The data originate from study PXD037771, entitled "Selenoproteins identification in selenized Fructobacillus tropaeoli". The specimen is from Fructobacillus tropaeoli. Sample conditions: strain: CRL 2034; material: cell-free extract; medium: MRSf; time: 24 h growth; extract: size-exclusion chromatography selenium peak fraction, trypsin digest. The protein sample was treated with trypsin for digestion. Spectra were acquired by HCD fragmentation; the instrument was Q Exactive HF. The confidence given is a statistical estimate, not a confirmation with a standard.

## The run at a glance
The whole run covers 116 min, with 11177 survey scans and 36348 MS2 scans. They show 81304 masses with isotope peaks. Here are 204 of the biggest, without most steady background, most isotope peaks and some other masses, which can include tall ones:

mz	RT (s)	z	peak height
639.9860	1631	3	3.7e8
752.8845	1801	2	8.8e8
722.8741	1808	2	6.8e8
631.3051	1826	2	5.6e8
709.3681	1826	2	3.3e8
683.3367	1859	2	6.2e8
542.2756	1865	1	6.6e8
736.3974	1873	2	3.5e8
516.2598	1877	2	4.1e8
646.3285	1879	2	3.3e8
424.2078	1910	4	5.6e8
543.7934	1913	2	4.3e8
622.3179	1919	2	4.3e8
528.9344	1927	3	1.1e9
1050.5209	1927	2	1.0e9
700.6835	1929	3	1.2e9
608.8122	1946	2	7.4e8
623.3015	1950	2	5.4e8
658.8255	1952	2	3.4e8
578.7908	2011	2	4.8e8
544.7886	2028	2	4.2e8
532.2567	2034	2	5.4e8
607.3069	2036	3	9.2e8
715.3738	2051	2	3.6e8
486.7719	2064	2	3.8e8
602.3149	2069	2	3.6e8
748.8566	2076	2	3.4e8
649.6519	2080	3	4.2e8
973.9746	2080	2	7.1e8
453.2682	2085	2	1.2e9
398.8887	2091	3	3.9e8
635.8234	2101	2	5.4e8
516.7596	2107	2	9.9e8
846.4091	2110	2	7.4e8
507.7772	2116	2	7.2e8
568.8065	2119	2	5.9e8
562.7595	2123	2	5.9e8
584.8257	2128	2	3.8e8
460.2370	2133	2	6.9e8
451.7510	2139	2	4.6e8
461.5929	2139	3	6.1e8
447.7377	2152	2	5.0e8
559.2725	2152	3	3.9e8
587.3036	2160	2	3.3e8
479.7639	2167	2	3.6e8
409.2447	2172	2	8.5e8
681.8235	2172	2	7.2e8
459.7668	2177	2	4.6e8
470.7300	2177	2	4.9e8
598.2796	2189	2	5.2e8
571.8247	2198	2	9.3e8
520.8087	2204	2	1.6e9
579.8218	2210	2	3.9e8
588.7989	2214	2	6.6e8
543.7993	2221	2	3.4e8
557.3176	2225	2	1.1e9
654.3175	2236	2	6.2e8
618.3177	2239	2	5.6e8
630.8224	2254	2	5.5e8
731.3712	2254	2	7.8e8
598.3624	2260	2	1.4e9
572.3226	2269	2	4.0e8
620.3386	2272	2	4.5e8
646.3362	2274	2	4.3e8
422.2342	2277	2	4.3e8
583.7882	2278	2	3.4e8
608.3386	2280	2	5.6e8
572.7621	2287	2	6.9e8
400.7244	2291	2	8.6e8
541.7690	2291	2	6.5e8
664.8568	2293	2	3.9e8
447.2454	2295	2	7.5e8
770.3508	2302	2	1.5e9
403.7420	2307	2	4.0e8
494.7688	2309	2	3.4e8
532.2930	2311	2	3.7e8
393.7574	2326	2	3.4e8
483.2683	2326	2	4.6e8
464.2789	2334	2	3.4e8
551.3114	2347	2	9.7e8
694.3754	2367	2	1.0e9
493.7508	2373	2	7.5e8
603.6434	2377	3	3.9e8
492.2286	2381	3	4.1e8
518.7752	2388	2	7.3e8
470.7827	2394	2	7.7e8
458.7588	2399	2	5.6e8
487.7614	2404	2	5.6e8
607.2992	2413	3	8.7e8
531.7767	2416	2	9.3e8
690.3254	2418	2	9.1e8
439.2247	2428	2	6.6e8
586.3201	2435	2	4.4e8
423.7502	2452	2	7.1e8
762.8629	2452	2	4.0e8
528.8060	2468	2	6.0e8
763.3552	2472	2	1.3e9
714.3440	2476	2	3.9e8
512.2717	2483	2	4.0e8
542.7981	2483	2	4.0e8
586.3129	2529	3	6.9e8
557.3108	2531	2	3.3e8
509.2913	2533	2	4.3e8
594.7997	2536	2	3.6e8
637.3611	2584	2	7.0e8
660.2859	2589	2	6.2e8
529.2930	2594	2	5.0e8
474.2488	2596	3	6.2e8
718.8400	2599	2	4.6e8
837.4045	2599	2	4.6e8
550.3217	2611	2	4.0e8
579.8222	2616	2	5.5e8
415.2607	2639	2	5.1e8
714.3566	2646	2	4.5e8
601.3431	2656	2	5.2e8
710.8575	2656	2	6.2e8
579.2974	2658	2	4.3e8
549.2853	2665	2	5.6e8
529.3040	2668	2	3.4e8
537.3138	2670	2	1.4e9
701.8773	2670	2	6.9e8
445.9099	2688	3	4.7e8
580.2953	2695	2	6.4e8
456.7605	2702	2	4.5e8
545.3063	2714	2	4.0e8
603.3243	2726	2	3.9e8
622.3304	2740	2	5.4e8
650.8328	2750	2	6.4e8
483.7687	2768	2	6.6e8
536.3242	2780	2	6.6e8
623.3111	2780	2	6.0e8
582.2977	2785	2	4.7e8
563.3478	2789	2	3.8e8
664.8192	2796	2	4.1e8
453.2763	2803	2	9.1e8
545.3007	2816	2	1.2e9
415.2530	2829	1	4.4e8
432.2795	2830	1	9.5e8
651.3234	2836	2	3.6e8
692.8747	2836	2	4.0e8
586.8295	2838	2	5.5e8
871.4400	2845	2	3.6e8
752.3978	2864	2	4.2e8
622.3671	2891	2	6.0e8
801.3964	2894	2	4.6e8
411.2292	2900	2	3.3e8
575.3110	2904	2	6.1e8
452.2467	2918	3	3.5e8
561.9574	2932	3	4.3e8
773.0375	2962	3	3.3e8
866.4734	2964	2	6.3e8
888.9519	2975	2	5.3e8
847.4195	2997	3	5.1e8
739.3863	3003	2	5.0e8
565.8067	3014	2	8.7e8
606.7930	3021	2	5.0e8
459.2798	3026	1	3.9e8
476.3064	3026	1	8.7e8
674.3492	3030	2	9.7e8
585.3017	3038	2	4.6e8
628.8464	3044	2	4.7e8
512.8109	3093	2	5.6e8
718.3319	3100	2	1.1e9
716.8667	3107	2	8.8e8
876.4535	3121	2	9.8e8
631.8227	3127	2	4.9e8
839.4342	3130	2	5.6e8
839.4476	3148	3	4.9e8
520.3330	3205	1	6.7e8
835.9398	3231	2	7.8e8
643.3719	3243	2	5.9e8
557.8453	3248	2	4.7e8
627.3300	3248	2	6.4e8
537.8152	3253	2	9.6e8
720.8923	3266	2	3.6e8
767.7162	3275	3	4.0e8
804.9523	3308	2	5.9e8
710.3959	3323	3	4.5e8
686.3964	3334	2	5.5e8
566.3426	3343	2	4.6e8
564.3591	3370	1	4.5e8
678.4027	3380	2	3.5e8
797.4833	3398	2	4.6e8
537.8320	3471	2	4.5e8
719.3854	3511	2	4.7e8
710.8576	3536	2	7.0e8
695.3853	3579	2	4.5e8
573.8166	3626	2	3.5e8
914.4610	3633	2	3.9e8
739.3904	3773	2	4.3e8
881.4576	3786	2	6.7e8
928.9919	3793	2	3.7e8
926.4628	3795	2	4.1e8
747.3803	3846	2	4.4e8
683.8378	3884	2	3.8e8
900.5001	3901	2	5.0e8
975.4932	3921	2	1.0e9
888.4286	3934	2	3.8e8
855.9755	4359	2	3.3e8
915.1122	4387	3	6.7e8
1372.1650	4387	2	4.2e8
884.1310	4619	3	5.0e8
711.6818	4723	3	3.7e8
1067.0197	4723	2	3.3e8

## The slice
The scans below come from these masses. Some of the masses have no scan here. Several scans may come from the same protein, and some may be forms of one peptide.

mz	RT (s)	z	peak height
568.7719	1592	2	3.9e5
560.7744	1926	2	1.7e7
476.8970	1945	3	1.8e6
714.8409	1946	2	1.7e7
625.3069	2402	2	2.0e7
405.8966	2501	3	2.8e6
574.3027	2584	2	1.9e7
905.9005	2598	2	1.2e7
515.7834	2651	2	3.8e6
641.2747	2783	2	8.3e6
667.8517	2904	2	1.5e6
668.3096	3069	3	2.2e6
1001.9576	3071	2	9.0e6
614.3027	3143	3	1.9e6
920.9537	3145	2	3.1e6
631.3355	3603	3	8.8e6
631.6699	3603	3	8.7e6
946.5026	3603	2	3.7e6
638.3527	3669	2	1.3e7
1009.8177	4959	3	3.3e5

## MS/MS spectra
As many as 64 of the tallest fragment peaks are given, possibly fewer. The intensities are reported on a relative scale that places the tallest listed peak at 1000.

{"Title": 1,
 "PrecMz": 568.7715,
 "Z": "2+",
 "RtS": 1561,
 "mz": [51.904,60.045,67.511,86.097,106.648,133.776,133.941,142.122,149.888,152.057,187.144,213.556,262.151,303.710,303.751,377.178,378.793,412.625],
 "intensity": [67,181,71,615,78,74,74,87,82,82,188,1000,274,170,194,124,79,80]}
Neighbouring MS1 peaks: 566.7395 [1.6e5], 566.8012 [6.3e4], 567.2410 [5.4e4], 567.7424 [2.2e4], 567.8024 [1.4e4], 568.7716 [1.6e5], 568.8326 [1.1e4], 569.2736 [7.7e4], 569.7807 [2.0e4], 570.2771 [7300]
Putative IDs: {"ITGM(ox)NNIDSR": 0.60}
Source protein: Spermidine/putrescine-binding periplasmic protein (PotD) (R53137_KAKDMLNK_01215, A0ABM9MYK9), if the peptide is right
Peak assignments: 86.097 -> imm L/I; 262.151 -> y2; 187.144 -> a2; 60.045 -> imm S; 377.178 -> y3

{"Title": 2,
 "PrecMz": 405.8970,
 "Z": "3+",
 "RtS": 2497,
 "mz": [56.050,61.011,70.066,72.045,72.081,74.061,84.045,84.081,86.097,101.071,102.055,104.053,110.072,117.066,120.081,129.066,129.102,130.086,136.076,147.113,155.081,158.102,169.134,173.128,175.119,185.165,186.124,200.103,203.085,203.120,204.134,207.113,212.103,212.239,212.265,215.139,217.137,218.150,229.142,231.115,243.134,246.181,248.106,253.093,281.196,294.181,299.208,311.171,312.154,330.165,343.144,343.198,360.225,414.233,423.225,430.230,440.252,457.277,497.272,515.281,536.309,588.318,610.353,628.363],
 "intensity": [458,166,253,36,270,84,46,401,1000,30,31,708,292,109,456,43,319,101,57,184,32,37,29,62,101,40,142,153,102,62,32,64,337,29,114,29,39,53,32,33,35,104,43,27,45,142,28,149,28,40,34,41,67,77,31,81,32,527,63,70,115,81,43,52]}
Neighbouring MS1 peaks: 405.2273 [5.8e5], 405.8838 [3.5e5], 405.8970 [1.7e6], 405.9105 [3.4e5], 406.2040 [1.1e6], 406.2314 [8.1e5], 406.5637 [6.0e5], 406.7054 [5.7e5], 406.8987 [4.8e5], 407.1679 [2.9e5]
Putative IDs: {"GKLDTLMPNVK": 0.99}
Source protein: Spermidine/putrescine-binding periplasmic protein (PotD) (R53137_KAKDMLNK_01215, A0ABM9MYK9)
Peak assignments: 86.097 -> imm L/I; 104.053 -> imm M; 457.277 -> y4; 84.081 -> imm K-NH3; 212.103 -> internal PN; 129.102 -> y1-H2O; 72.081 -> imm V; 70.066 -> imm P; 147.113 -> y1; 311.171 -> internal PNV; 186.124 -> b2; 246.181 -> y2; 130.086 -> y1-NH3; 74.061 -> y1 2+; 588.318 -> y5; 414.233 -> b4; 515.281 -> b5; 360.225 -> y3; 497.272 -> b5-H2O; 628.363 -> b6; 281.196 -> b3-H2O; 610.353 -> b6-H2O; 343.198 -> y3-NH3; 330.165 -> internal LDT; 343.144 -> internal MPN; 440.252 -> y4-NH3; 229.142 -> y4 2+; 215.139 -> internal TL; 299.208 -> b3; 312.154 -> internal LDT-H2O

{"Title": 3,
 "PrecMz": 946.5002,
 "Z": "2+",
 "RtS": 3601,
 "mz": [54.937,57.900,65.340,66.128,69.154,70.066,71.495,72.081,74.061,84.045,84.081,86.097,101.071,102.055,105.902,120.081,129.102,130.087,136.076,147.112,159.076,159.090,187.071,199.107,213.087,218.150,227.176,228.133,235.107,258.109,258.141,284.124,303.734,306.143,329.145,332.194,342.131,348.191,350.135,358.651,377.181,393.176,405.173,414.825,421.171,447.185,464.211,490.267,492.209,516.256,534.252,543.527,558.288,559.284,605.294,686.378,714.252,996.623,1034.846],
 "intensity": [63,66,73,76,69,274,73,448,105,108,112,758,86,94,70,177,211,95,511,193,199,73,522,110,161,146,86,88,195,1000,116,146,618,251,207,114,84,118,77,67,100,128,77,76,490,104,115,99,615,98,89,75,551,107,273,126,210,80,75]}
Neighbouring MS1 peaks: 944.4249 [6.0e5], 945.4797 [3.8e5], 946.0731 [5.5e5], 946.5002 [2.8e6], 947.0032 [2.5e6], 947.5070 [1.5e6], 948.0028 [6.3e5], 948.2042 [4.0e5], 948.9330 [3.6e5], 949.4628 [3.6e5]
Putative IDs: {"DAAYALINFLNKPENAK": 0.99}
Source protein: Spermidine/putrescine-binding periplasmic protein (PotD) (R53137_KAKDMLNK_01215, A0ABM9MYK9)
Peak assignments: 258.109 -> b3; 86.097 -> imm L/I; 492.209 -> b5; 558.288 -> y5; 187.071 -> b2; 136.076 -> imm Y; 421.171 -> b4; 70.066 -> imm P; 605.294 -> b6; 306.143 -> internal AAY; 129.102 -> y1-H2O; 159.076 -> a2; 235.107 -> internal AY; 147.112 -> y1; 120.081 -> imm F; 218.150 -> y2; 393.176 -> a4; 686.378 -> y6; 348.191 -> internal YAL; 464.211 -> a5; 332.194 -> y3; 84.081 -> imm K-NH3; 84.045 -> imm E-H2O; 377.181 -> internal AAYA; 130.087 -> y1-NH3; 102.055 -> imm E; 228.133 -> internal IN; 227.176 -> internal LI

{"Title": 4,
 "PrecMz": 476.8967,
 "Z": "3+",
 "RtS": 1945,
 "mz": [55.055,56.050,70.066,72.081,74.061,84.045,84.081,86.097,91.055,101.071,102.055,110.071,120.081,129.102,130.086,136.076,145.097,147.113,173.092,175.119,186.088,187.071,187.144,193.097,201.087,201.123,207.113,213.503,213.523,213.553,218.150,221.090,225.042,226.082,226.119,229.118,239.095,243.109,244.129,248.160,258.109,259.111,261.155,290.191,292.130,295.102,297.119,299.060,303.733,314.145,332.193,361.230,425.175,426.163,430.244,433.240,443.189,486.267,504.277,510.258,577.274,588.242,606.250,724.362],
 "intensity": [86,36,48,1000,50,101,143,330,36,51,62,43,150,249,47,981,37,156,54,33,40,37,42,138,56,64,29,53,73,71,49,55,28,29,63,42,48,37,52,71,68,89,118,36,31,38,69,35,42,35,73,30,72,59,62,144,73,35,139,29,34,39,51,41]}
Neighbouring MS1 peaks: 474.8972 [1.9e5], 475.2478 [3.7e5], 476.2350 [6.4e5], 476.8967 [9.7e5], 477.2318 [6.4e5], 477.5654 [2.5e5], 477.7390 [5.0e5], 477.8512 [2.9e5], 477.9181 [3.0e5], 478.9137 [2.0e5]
Putative IDs: {"QNAEYVGYATANK": 0.99}
Source protein: Spermidine/putrescine-binding periplasmic protein (PotD) (R53137_KAKDMLNK_01215, A0ABM9MYK9)
Peak assignments: 72.081 -> imm V; 136.076 -> imm Y; 129.102 -> y1-H2O; 147.113 -> y1; 433.240 -> y4; 84.081 -> imm K-NH3; 504.277 -> y5; 193.097 -> internal GY-CO; 261.155 -> y2; 84.045 -> imm E-H2O; 332.193 -> y3; 443.189 -> b4; 425.175 -> b4-H2O; 297.119 -> b3-NH3; 102.055 -> imm E; 426.163 -> b4-NH3; 201.087 -> internal AE; 221.090 -> internal GY; 173.092 -> internal AT; 244.129 -> y2-NH3; 606.250 -> b5; 101.071 -> a1; 74.061 -> y1 2+; 130.086 -> y1-NH3; 724.362 -> y7; 186.088 -> internal NA; 588.242 -> b5-H2O; 145.097 -> internal AT-CO; 243.109 -> b2; 486.267 -> y5-H2O; 314.145 -> b3; 292.130 -> internal GYA; 226.082 -> b2-NH3

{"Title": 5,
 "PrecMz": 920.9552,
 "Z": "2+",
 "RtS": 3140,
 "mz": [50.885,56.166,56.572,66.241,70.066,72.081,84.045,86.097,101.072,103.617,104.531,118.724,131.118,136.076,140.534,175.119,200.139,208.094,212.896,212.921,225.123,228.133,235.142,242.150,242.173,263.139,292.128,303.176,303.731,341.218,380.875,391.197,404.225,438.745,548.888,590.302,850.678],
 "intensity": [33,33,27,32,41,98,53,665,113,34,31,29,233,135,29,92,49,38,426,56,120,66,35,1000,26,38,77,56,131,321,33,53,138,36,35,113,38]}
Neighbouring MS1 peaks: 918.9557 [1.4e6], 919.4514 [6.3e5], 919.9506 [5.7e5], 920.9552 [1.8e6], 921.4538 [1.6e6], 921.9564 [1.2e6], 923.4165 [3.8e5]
Putative IDs: {"LQVYQTFNQEWTQR": 0.90}
Source protein: Spermidine/putrescine-binding periplasmic protein (PotD) (R53137_KAKDMLNK_01215, A0ABM9MYK9)
Peak assignments: 242.150 -> b2; 86.097 -> imm L/I; 341.218 -> b3; 404.225 -> y3; 136.076 -> imm Y; 225.123 -> b2-NH3; 101.072 -> imm Q; 590.302 -> y4; 72.081 -> imm V; 175.119 -> y1; 292.128 -> internal YQ; 228.133 -> internal QV; 303.176 -> y2; 84.045 -> imm E-H2O; 391.197 -> internal QVY; 200.139 -> internal QV-CO; 263.139 -> internal VY; 235.142 -> internal VY-CO

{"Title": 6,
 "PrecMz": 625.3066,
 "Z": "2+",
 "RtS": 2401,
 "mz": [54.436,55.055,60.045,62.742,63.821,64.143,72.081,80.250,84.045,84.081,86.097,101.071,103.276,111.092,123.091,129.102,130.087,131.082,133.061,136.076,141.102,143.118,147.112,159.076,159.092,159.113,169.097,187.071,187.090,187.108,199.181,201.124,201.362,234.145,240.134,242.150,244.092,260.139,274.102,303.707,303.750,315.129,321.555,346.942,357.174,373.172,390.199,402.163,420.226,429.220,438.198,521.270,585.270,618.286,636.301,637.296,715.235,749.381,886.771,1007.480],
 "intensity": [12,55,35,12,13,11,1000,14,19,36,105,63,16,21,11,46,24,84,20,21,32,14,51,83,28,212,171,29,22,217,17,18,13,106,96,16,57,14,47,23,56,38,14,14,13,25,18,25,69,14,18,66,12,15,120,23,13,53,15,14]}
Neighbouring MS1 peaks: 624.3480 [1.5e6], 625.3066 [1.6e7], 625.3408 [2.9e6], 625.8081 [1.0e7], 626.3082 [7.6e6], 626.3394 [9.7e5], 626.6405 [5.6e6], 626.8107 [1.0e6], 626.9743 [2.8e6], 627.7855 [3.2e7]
Putative IDs: {"VSADQIDTWSK": 0.99}
Source protein: Spermidine/putrescine-binding periplasmic protein (PotD) (R53137_KAKDMLNK_01215, A0ABM9MYK9)
Peak assignments: 72.081 -> imm V; 187.108 -> b2; 159.113 -> a2; 169.097 -> b2-H2O; 636.301 -> y5; 234.145 -> y2; 86.097 -> imm L/I; 240.134 -> b3-H2O; 131.082 -> internal SA-CO; 159.076 -> internal SA; 420.226 -> y3; 521.270 -> y4; 101.071 -> imm Q; 244.092 -> internal DQ; 749.381 -> y6; 147.112 -> y1; 274.102 -> internal SAD; 129.102 -> y1-H2O; 315.129 -> internal ADQ; 84.081 -> imm K-NH3; 60.045 -> imm S; 187.071 -> internal AD; 159.092 -> imm W; 402.163 -> internal SADQ; 373.172 -> b4; 130.087 -> y1-NH3; 84.045 -> imm Q-NH3; 242.150 -> internal QI; 618.286 -> y5-H2O; 357.174 -> internal DQI

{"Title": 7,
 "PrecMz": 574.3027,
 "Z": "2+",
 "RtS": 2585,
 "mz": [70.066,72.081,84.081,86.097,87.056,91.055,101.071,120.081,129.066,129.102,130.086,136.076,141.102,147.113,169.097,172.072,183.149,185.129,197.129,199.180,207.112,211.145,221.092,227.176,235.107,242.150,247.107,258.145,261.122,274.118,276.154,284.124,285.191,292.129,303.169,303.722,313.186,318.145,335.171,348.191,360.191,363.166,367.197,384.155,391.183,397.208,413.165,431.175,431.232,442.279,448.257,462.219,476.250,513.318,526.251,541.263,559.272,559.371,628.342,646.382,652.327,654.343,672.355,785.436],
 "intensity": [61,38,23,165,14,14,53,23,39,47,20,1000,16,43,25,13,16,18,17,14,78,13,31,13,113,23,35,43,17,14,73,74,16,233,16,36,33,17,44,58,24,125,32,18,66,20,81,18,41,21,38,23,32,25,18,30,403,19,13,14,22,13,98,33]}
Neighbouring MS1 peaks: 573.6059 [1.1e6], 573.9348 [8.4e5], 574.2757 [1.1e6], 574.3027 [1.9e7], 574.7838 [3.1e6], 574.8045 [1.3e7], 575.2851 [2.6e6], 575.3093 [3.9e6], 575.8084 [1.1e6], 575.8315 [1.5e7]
Putative IDs: {"GAYALLPADEK": 0.99}
Source protein: Spermidine/putrescine-binding periplasmic protein (PotD) (R53137_KAKDMLNK_01215, A0ABM9MYK9)
Peak assignments: 136.076 -> imm Y; 559.272 -> y5; 292.129 -> b3; 86.097 -> imm L/I; 363.166 -> b4; 235.107 -> internal AY; 672.355 -> y6; 413.165 -> internal PADE; 207.112 -> internal AY-CO; 284.124 -> internal PAD; 276.154 -> y2; 391.183 -> y3; 70.066 -> imm P; 348.191 -> internal YAL; 101.071 -> a2; 129.102 -> y1-H2O; 335.171 -> a4; 258.145 -> y2-H2O; 147.113 -> y1; 129.066 -> b2; 448.257 -> a5; 785.436 -> y7; 476.250 -> b5; 541.263 -> y5-H2O; 169.097 -> internal PA; 462.219 -> y4; 84.081 -> imm K-NH3; 397.208 -> internal LPAD; 130.086 -> y1-NH3; 185.129 -> internal AL; 183.149 -> internal LP-CO; 141.102 -> internal PA-CO; 274.118 -> b3-H2O; 199.180 -> internal LL-CO; 211.145 -> internal LP; 227.176 -> internal LL; 654.343 -> y6-H2O

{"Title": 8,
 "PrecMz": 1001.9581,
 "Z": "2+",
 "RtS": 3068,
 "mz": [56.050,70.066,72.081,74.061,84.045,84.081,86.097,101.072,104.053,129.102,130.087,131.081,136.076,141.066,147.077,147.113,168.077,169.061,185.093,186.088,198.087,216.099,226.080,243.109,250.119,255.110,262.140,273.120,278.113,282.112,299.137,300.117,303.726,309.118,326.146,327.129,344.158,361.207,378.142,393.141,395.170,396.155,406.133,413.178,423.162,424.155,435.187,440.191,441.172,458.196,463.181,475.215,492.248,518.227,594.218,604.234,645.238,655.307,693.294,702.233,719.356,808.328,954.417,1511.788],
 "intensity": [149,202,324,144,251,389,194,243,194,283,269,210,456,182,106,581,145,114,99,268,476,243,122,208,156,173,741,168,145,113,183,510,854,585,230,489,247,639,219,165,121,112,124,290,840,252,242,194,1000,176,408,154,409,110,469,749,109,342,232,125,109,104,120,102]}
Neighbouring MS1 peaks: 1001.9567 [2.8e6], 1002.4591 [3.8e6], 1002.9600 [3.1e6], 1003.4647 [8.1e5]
Putative IDs: {"QGGTNYDLTVPSDYMVDK": 0.99}
Source protein: Spermidine/putrescine-binding periplasmic protein (PotD) (R53137_KAKDMLNK_01215, A0ABM9MYK9)
Peak assignments: 441.172 -> b5-NH3; 604.234 -> b6-NH3; 262.140 -> y2; 361.207 -> y3; 147.113 -> y1; 300.117 -> internal PSD; 327.129 -> b4-NH3; 198.087 -> internal TN-H2O; 594.218 -> internal PSDYM; 136.076 -> imm Y; 492.248 -> y4; 463.181 -> internal PSDY; 84.081 -> imm K-NH3; 655.307 -> y5; 72.081 -> imm V; 129.102 -> y1-H2O; 130.087 -> y1-NH3; 186.088 -> b2; 84.045 -> imm Q-NH3; 344.158 -> b4; 101.072 -> a1; 216.099 -> internal TN; 693.294 -> internal PSDYMV; 326.146 -> b4-H2O; 243.109 -> b3; 70.066 -> imm P; 86.097 -> imm L/I; 104.053 -> imm M; 440.191 -> b5-H2O; 458.196 -> b5; 255.110 -> internal GTN-H2O; 273.120 -> internal GTN; 393.141 -> internal NYD; 250.119 -> internal NY-CO; 475.215 -> y4-NH3; 168.077 -> b2-H2O; 278.113 -> internal NY; 74.061 -> imm T; 226.080 -> b3-NH3; 954.417 -> y8; 169.061 -> b2-NH3; 185.093 -> internal PS

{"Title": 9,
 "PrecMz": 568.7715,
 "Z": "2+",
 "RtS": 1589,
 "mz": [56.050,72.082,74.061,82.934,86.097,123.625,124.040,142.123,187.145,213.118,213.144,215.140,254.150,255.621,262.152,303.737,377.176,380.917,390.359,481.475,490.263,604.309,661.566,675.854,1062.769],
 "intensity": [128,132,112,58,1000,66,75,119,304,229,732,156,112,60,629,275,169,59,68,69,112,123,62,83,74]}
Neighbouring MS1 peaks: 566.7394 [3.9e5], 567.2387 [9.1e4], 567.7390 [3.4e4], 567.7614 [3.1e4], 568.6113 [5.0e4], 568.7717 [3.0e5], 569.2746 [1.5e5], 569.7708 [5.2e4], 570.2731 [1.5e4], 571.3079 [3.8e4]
Putative IDs: {"ITGM(ox)NNIDSR": 0.99}
Source protein: Spermidine/putrescine-binding periplasmic protein (PotD) (R53137_KAKDMLNK_01215, A0ABM9MYK9)
Peak assignments: 86.097 -> imm L/I; 262.152 -> y2; 187.145 -> a2; 377.176 -> y3; 215.140 -> b2; 604.309 -> y5; 490.263 -> y4; 74.061 -> imm T; 254.150 -> b3-H2O

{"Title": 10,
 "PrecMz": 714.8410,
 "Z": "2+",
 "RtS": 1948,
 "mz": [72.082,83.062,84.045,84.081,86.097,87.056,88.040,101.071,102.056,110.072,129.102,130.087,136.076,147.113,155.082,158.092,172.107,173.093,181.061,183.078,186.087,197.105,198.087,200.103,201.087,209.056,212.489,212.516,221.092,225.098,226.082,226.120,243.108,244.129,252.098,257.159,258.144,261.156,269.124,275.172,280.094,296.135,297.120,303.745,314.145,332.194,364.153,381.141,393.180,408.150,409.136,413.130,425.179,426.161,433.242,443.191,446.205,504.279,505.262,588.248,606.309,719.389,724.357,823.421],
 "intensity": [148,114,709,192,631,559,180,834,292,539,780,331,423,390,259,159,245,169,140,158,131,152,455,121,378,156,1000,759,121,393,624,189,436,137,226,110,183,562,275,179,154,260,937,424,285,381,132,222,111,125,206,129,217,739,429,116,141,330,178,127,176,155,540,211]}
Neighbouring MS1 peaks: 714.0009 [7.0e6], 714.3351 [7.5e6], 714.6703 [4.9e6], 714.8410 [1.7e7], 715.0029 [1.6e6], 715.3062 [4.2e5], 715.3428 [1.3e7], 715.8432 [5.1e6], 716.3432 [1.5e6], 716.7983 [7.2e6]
The same neutral mass as scan 4, at another charge and at about the same time. The peaks in common include scan 4's b3, b4, y1, y2, y3, y4, y5 and y7.
Putative IDs: {"QNAEYVGYATANK": 0.99}
Source protein: Spermidine/putrescine-binding periplasmic protein (PotD) (R53137_KAKDMLNK_01215, A0ABM9MYK9)
Peak assignments: 297.120 -> b3-NH3; 101.071 -> a1; 129.102 -> y1-H2O; 426.161 -> b4-NH3; 84.045 -> imm E-H2O; 226.082 -> b2-NH3; 261.156 -> y2; 87.056 -> imm N; 724.357 -> y7; 243.108 -> b2; 433.242 -> y4; 136.076 -> imm Y; 225.098 -> b2-H2O; 147.113 -> y1; 332.194 -> y3; 201.087 -> internal AE; 130.087 -> y1-NH3; 504.279 -> y5; 102.056 -> imm E; 314.145 -> b3; 296.135 -> b3-H2O; 155.082 -> internal AT-H2O; 425.179 -> b4-H2O; 823.421 -> y8; 84.081 -> imm K-NH3; 173.093 -> internal AT; 158.092 -> internal NA-CO; 183.078 -> internal AE-H2O; 72.082 -> imm V; 244.129 -> y2-NH3; 364.153 -> internal AEY; 186.087 -> internal NA; 588.248 -> b5-H2O; 221.092 -> internal GY; 443.191 -> b4; 393.180 -> internal GYAT

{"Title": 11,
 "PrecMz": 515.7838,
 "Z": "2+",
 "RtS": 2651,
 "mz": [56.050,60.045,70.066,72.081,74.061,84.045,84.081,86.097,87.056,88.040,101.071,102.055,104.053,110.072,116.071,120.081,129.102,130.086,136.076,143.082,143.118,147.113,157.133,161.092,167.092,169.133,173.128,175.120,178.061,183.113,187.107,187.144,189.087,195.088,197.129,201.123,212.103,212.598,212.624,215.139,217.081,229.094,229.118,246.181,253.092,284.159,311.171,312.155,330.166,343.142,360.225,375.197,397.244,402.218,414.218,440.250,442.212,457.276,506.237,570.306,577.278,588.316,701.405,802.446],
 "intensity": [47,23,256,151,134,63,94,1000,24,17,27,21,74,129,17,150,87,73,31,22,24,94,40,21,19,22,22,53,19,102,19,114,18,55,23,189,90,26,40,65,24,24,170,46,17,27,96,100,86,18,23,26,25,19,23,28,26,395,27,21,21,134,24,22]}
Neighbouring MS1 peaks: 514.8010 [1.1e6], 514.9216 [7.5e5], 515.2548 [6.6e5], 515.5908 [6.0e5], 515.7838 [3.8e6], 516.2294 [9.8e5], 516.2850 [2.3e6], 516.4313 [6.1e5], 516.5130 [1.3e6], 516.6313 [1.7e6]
Relative to scan 2, the neutral mass is about 185.12 Da lighter. Recurring here: that scan's y1, y2, y3, y4 and y5. Moved by the same mass: scan 2's b4 to 229.118 (b2 here), b5 to 330.166 (b3 here).
Putative IDs: {"LDTLMPNVK": 0.99}
Source protein: Spermidine/putrescine-binding periplasmic protein (PotD) (R53137_KAKDMLNK_01215, A0ABM9MYK9)
Peak assignments: 86.097 -> imm L/I; 457.276 -> y4; 70.066 -> imm P; 201.123 -> a2; 229.118 -> b2; 72.081 -> imm V; 588.316 -> y5; 74.061 -> imm T; 187.144 -> internal TL-CO; 312.155 -> b3-H2O; 311.171 -> internal PNV; 147.113 -> y1; 84.081 -> imm K-NH3; 212.103 -> internal PN; 129.102 -> y1-H2O; 330.166 -> b3; 104.053 -> imm M; 130.086 -> y1-NH3; 215.139 -> internal TL; 246.181 -> y2; 440.250 -> y4-NH3; 442.212 -> internal MPNV; 87.056 -> imm N; 217.081 -> internal DT; 701.405 -> y6; 197.129 -> internal TL-H2O; 360.225 -> y3; 802.446 -> y7; 343.142 -> internal MPN; 189.087 -> internal DT-CO; 88.040 -> imm D

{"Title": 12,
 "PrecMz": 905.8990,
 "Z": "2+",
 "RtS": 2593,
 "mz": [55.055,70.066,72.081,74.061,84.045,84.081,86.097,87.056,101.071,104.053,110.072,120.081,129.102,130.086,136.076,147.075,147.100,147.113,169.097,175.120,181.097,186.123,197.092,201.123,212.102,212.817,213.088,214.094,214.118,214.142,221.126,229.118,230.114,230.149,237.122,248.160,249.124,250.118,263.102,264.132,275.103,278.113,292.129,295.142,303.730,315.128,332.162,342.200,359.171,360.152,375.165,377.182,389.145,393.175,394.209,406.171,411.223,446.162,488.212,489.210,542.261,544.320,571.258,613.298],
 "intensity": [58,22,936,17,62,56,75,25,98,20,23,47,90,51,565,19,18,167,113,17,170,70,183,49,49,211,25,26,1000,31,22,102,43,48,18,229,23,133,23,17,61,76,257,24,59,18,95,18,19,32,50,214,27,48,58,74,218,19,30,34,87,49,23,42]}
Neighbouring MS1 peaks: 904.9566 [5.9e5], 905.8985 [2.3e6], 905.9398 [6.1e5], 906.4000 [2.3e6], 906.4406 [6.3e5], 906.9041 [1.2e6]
Putative IDs: {"VNYQTFDSNEAMYTK": 0.99}
Source protein: Spermidine/putrescine-binding periplasmic protein (PotD) (R53137_KAKDMLNK_01215, A0ABM9MYK9)
Peak assignments: 214.118 -> b2; 72.081 -> imm V; 136.076 -> imm Y; 292.129 -> internal YQ; 248.160 -> y2; 411.223 -> y3; 377.182 -> b3; 197.092 -> b2-NH3; 147.113 -> y1; 250.118 -> internal NY-CO; 101.071 -> imm Q; 129.102 -> y1-H2O; 542.261 -> y4; 278.113 -> internal NY; 406.171 -> internal NYQ; 186.123 -> a2; 84.045 -> imm E-H2O; 84.081 -> imm K-NH3; 130.086 -> y1-NH3; 375.165 -> internal YQT-H2O; 212.102 -> internal QT-H2O; 393.175 -> internal YQT; 230.149 -> y2-H2O; 120.081 -> imm F; 230.114 -> internal QT; 613.298 -> y5; 360.152 -> b3-NH3; 488.212 -> b4-NH3; 87.056 -> imm N; 263.102 -> internal FD; 249.124 -> internal TF; 104.053 -> imm M; 359.171 -> b3-H2O; 315.128 -> internal NEA; 74.061 -> imm T; 264.132 -> internal YQ-CO

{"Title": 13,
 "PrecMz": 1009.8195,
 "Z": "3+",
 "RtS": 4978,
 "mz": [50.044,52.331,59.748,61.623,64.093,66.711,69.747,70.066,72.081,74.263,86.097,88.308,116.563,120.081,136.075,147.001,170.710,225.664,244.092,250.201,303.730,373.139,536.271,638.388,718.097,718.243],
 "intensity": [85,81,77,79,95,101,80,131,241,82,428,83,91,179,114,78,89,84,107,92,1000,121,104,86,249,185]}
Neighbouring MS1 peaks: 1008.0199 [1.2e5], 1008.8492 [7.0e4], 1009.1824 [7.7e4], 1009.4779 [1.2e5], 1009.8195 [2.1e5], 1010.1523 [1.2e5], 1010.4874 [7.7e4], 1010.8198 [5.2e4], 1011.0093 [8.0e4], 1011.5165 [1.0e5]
Putative IDs: no confident match

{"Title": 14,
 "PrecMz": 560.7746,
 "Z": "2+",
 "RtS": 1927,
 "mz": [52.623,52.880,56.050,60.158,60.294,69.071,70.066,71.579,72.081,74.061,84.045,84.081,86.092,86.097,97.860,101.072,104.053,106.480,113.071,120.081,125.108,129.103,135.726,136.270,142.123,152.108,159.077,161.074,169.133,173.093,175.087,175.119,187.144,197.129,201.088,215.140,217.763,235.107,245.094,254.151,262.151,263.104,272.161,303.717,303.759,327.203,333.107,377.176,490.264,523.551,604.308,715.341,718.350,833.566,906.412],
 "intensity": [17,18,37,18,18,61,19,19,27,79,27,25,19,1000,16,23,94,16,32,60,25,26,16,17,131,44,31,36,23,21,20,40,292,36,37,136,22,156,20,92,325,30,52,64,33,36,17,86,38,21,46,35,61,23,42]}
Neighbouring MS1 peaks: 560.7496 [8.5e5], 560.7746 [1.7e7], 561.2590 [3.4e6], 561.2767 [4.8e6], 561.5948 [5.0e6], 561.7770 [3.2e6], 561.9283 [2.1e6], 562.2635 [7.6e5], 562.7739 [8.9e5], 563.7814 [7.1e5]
Against scan 9, this peptide measures about 15.99 Da lighter. The peaks in common include that scan's b2, y2, y3, y4 and y5.
Putative IDs: {"ITGMNNIDSR": 0.99}
Source protein: Spermidine/putrescine-binding periplasmic protein (PotD) (R53137_KAKDMLNK_01215, A0ABM9MYK9)
Peak assignments: 86.097 -> imm L/I; 262.151 -> y2; 187.144 -> a2; 215.140 -> b2; 104.053 -> imm M; 254.151 -> b3-H2O; 377.176 -> y3; 74.061 -> imm T; 718.350 -> y6; 272.161 -> b3; 604.308 -> y5; 906.412 -> y8; 175.119 -> y1; 490.264 -> y4; 197.129 -> b2-H2O; 159.077 -> internal TG

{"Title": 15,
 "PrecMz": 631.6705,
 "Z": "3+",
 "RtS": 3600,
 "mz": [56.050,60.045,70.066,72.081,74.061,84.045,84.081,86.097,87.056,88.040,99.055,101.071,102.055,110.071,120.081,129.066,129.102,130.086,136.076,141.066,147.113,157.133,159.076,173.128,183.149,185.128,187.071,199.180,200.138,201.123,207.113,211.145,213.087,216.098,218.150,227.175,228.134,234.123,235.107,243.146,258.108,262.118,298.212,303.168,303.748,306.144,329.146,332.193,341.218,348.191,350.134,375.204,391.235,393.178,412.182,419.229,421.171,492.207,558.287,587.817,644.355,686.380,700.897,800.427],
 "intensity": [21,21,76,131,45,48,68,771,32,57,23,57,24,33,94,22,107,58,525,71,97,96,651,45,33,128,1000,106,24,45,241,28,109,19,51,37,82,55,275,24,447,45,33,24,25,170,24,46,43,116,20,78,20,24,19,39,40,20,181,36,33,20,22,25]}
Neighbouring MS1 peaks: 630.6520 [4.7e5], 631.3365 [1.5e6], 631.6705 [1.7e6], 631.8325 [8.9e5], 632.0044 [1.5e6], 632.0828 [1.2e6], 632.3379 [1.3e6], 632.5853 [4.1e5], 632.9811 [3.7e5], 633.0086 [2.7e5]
Putative IDs: {"DAAYALINFLNKPENAK picked at isotope +1": 0.99}
Source protein: Spermidine/putrescine-binding periplasmic protein (PotD) (R53137_KAKDMLNK_01215, A0ABM9MYK9)
Peak assignments: 187.071 -> b2; 86.097 -> imm L/I; 159.076 -> a2; 136.076 -> imm Y; 258.108 -> b3; 235.107 -> internal AY; 207.113 -> internal AY-CO; 558.287 -> y5; 306.144 -> internal AAY; 185.128 -> internal AL; 348.191 -> internal YAL; 129.102 -> y1-H2O; 199.180 -> internal LI-CO; 147.113 -> y1; 157.133 -> internal AL-CO; 120.081 -> imm F; 228.134 -> internal IN; 375.204 -> internal INF; 70.066 -> imm P; 84.081 -> imm K-NH3; 130.086 -> y1-NH3; 88.040 -> a1; 234.123 -> internal NF-CO; 218.150 -> y2; 84.045 -> imm E-H2O; 332.193 -> y3; 74.061 -> y1 2+; 201.123 -> y2-NH3; 262.118 -> internal NF; 341.218 -> internal LIN; 421.171 -> b4; 419.229 -> internal AYAL; 227.175 -> internal LI; 587.817 -> y10 2+; 298.212 -> internal ALI; 644.355 -> y11 2+; 87.056 -> imm N; 800.427 -> y7; 102.055 -> imm E; 393.178 -> a4; 200.138 -> y2-H2O; 243.146 -> internal NK; 700.897 -> y12 2+; 686.380 -> y6; 492.207 -> b5; 412.182 -> internal PENA

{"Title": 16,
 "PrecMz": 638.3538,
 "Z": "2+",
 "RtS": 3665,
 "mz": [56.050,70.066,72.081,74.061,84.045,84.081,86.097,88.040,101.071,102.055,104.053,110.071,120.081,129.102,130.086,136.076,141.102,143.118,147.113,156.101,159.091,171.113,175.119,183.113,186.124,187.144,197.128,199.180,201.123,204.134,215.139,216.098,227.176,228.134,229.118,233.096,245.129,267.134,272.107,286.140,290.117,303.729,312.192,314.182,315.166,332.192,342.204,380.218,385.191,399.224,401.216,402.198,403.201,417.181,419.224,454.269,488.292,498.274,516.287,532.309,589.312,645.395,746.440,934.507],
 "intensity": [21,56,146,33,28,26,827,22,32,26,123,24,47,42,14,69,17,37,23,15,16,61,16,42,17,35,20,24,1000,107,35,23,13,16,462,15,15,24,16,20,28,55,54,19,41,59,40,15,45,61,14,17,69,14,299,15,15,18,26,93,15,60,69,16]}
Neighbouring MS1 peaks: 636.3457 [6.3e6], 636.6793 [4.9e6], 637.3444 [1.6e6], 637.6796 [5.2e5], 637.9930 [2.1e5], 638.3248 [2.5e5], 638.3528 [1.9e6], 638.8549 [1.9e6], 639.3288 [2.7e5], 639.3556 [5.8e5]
Putative IDs: {"DILGMTLISQGK": 0.99}
Source protein: Spermidine/putrescine-binding periplasmic protein (PotD) (R53137_KAKDMLNK_01215, A0ABM9MYK9)
Peak assignments: 201.123 -> a2; 86.097 -> imm L/I; 229.118 -> b2; 419.224 -> y4; 104.053 -> imm M; 204.134 -> y2; 532.309 -> y5; 746.440 -> y7; 403.201 -> internal LGMT; 171.113 -> internal LG; 399.224 -> b4; 645.395 -> y6; 332.192 -> y3; 129.102 -> y1-H2O; 315.166 -> y3-NH3; 342.204 -> b3; 143.118 -> internal LG-CO; 215.139 -> internal TL; 187.144 -> internal TL-CO; 74.061 -> imm T; 101.071 -> imm Q; 290.117 -> internal GMT; 84.045 -> imm Q-NH3; 84.081 -> imm K-NH3; 199.180 -> internal IL-CO; 147.113 -> y1; 216.098 -> internal SQ; 88.040 -> a1; 197.128 -> internal TL-H2O; 314.182 -> y3-H2O; 402.198 -> y4-NH3; 186.124 -> y2-H2O; 934.507 -> y9; 272.107 -> internal GMT-H2O; 233.096 -> internal MT; 130.086 -> y1-NH3; 401.216 -> y4-H2O; 227.176 -> internal IL

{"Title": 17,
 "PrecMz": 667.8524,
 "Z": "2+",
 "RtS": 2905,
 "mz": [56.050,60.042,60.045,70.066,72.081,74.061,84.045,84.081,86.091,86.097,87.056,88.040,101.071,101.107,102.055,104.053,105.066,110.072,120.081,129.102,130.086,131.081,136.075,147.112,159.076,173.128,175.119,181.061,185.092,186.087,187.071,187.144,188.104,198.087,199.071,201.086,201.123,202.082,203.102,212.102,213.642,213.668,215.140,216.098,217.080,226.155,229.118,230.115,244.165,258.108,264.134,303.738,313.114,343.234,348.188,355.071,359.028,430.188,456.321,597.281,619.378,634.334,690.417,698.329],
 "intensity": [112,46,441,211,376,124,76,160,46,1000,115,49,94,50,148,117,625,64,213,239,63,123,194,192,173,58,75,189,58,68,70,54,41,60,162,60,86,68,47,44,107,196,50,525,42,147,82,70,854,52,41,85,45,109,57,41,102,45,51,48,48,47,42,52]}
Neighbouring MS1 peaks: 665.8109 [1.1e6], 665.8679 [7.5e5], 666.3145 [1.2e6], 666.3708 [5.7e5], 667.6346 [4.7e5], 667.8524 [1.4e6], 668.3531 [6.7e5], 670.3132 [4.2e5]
Putative IDs: {"SQNSDLAYLVPK": 0.99}
Source protein: Spermidine/putrescine-binding periplasmic protein (PotD) (R53137_KAKDMLNK_01215, A0ABM9MYK9)
Peak assignments: 86.097 -> imm L/I; 244.165 -> y2; 216.098 -> b2; 60.045 -> a1; 72.081 -> imm V; 129.102 -> y1-H2O; 70.066 -> imm P; 136.075 -> imm Y; 147.112 -> y1; 199.071 -> b2-NH3; 84.081 -> imm K-NH3; 226.155 -> y2-H2O; 87.056 -> imm N; 343.234 -> y3; 101.071 -> imm Q; 201.123 -> internal DL-CO; 229.118 -> internal DL; 84.045 -> imm Q-NH3; 202.082 -> internal NS; 130.086 -> y1-NH3; 198.087 -> b2-H2O; 348.188 -> internal LAY; 456.321 -> y4; 101.107 -> imm K; 88.040 -> imm D; 619.378 -> y5; 313.114 -> b3-NH3; 690.417 -> y6; 188.104 -> a2

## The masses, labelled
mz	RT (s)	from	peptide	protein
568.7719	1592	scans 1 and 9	ITGM(ox)NNIDSR	Spermidine/putrescine-binding periplasmic protein (PotD) (A0ABM9MYK9)
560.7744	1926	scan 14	ITGMNNIDSR	Spermidine/putrescine-binding periplasmic protein (PotD) (A0ABM9MYK9)
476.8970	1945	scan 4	QNAEYVGYATANK	Spermidine/putrescine-binding periplasmic protein (PotD) (A0ABM9MYK9)
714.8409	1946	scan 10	QNAEYVGYATANK	Spermidine/putrescine-binding periplasmic protein (PotD) (A0ABM9MYK9)
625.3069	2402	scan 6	VSADQIDTWSK	Spermidine/putrescine-binding periplasmic protein (PotD) (A0ABM9MYK9)
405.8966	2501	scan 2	GKLDTLMPNVK	Spermidine/putrescine-binding periplasmic protein (PotD) (A0ABM9MYK9)
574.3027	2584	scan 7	GAYALLPADEK	Spermidine/putrescine-binding periplasmic protein (PotD) (A0ABM9MYK9)
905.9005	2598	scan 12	VNYQTFDSNEAMYTK	Spermidine/putrescine-binding periplasmic protein (PotD) (A0ABM9MYK9)
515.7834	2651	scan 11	LDTLMPNVK	Spermidine/putrescine-binding periplasmic protein (PotD) (A0ABM9MYK9)
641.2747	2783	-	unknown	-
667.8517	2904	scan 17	SQNSDLAYLVPK	Spermidine/putrescine-binding periplasmic protein (PotD) (A0ABM9MYK9)
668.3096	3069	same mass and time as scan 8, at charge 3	QGGTNYDLTVPSDYMVDK	Spermidine/putrescine-binding periplasmic protein (PotD) (A0ABM9MYK9)
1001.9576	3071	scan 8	QGGTNYDLTVPSDYMVDK	Spermidine/putrescine-binding periplasmic protein (PotD) (A0ABM9MYK9)
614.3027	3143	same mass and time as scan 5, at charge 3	LQVYQTFNQEWTQR	Spermidine/putrescine-binding periplasmic protein (PotD) (A0ABM9MYK9)
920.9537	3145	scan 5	LQVYQTFNQEWTQR	Spermidine/putrescine-binding periplasmic protein (PotD) (A0ABM9MYK9)
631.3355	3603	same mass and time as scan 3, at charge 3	DAAYALINFLNKPENAK	Spermidine/putrescine-binding periplasmic protein (PotD) (A0ABM9MYK9)
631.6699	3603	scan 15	DAAYALINFLNKPENAK picked at isotope +1	Spermidine/putrescine-binding periplasmic protein (PotD) (A0ABM9MYK9)
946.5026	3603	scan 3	DAAYALINFLNKPENAK	Spermidine/putrescine-binding periplasmic protein (PotD) (A0ABM9MYK9)
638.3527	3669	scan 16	DILGMTLISQGK	Spermidine/putrescine-binding periplasmic protein (PotD) (A0ABM9MYK9)
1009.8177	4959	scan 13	unknown	-

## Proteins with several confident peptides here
- Scans 2, 3, 4, 5, 6, 7, 8, 9, 10, 11, 12, 14, 15, 16 and 17: 12 peptides of Spermidine/putrescine-binding periplasmic protein (PotD) (R53137_KAKDMLNK_01215, A0ABM9MYK9). These scans cover residues 64-78, 81-98, 113-122, 152-162, 180-191, 206-216, 247-258, 278-318 and 333-346 of its 360 residues. Scan 1 may belong here too.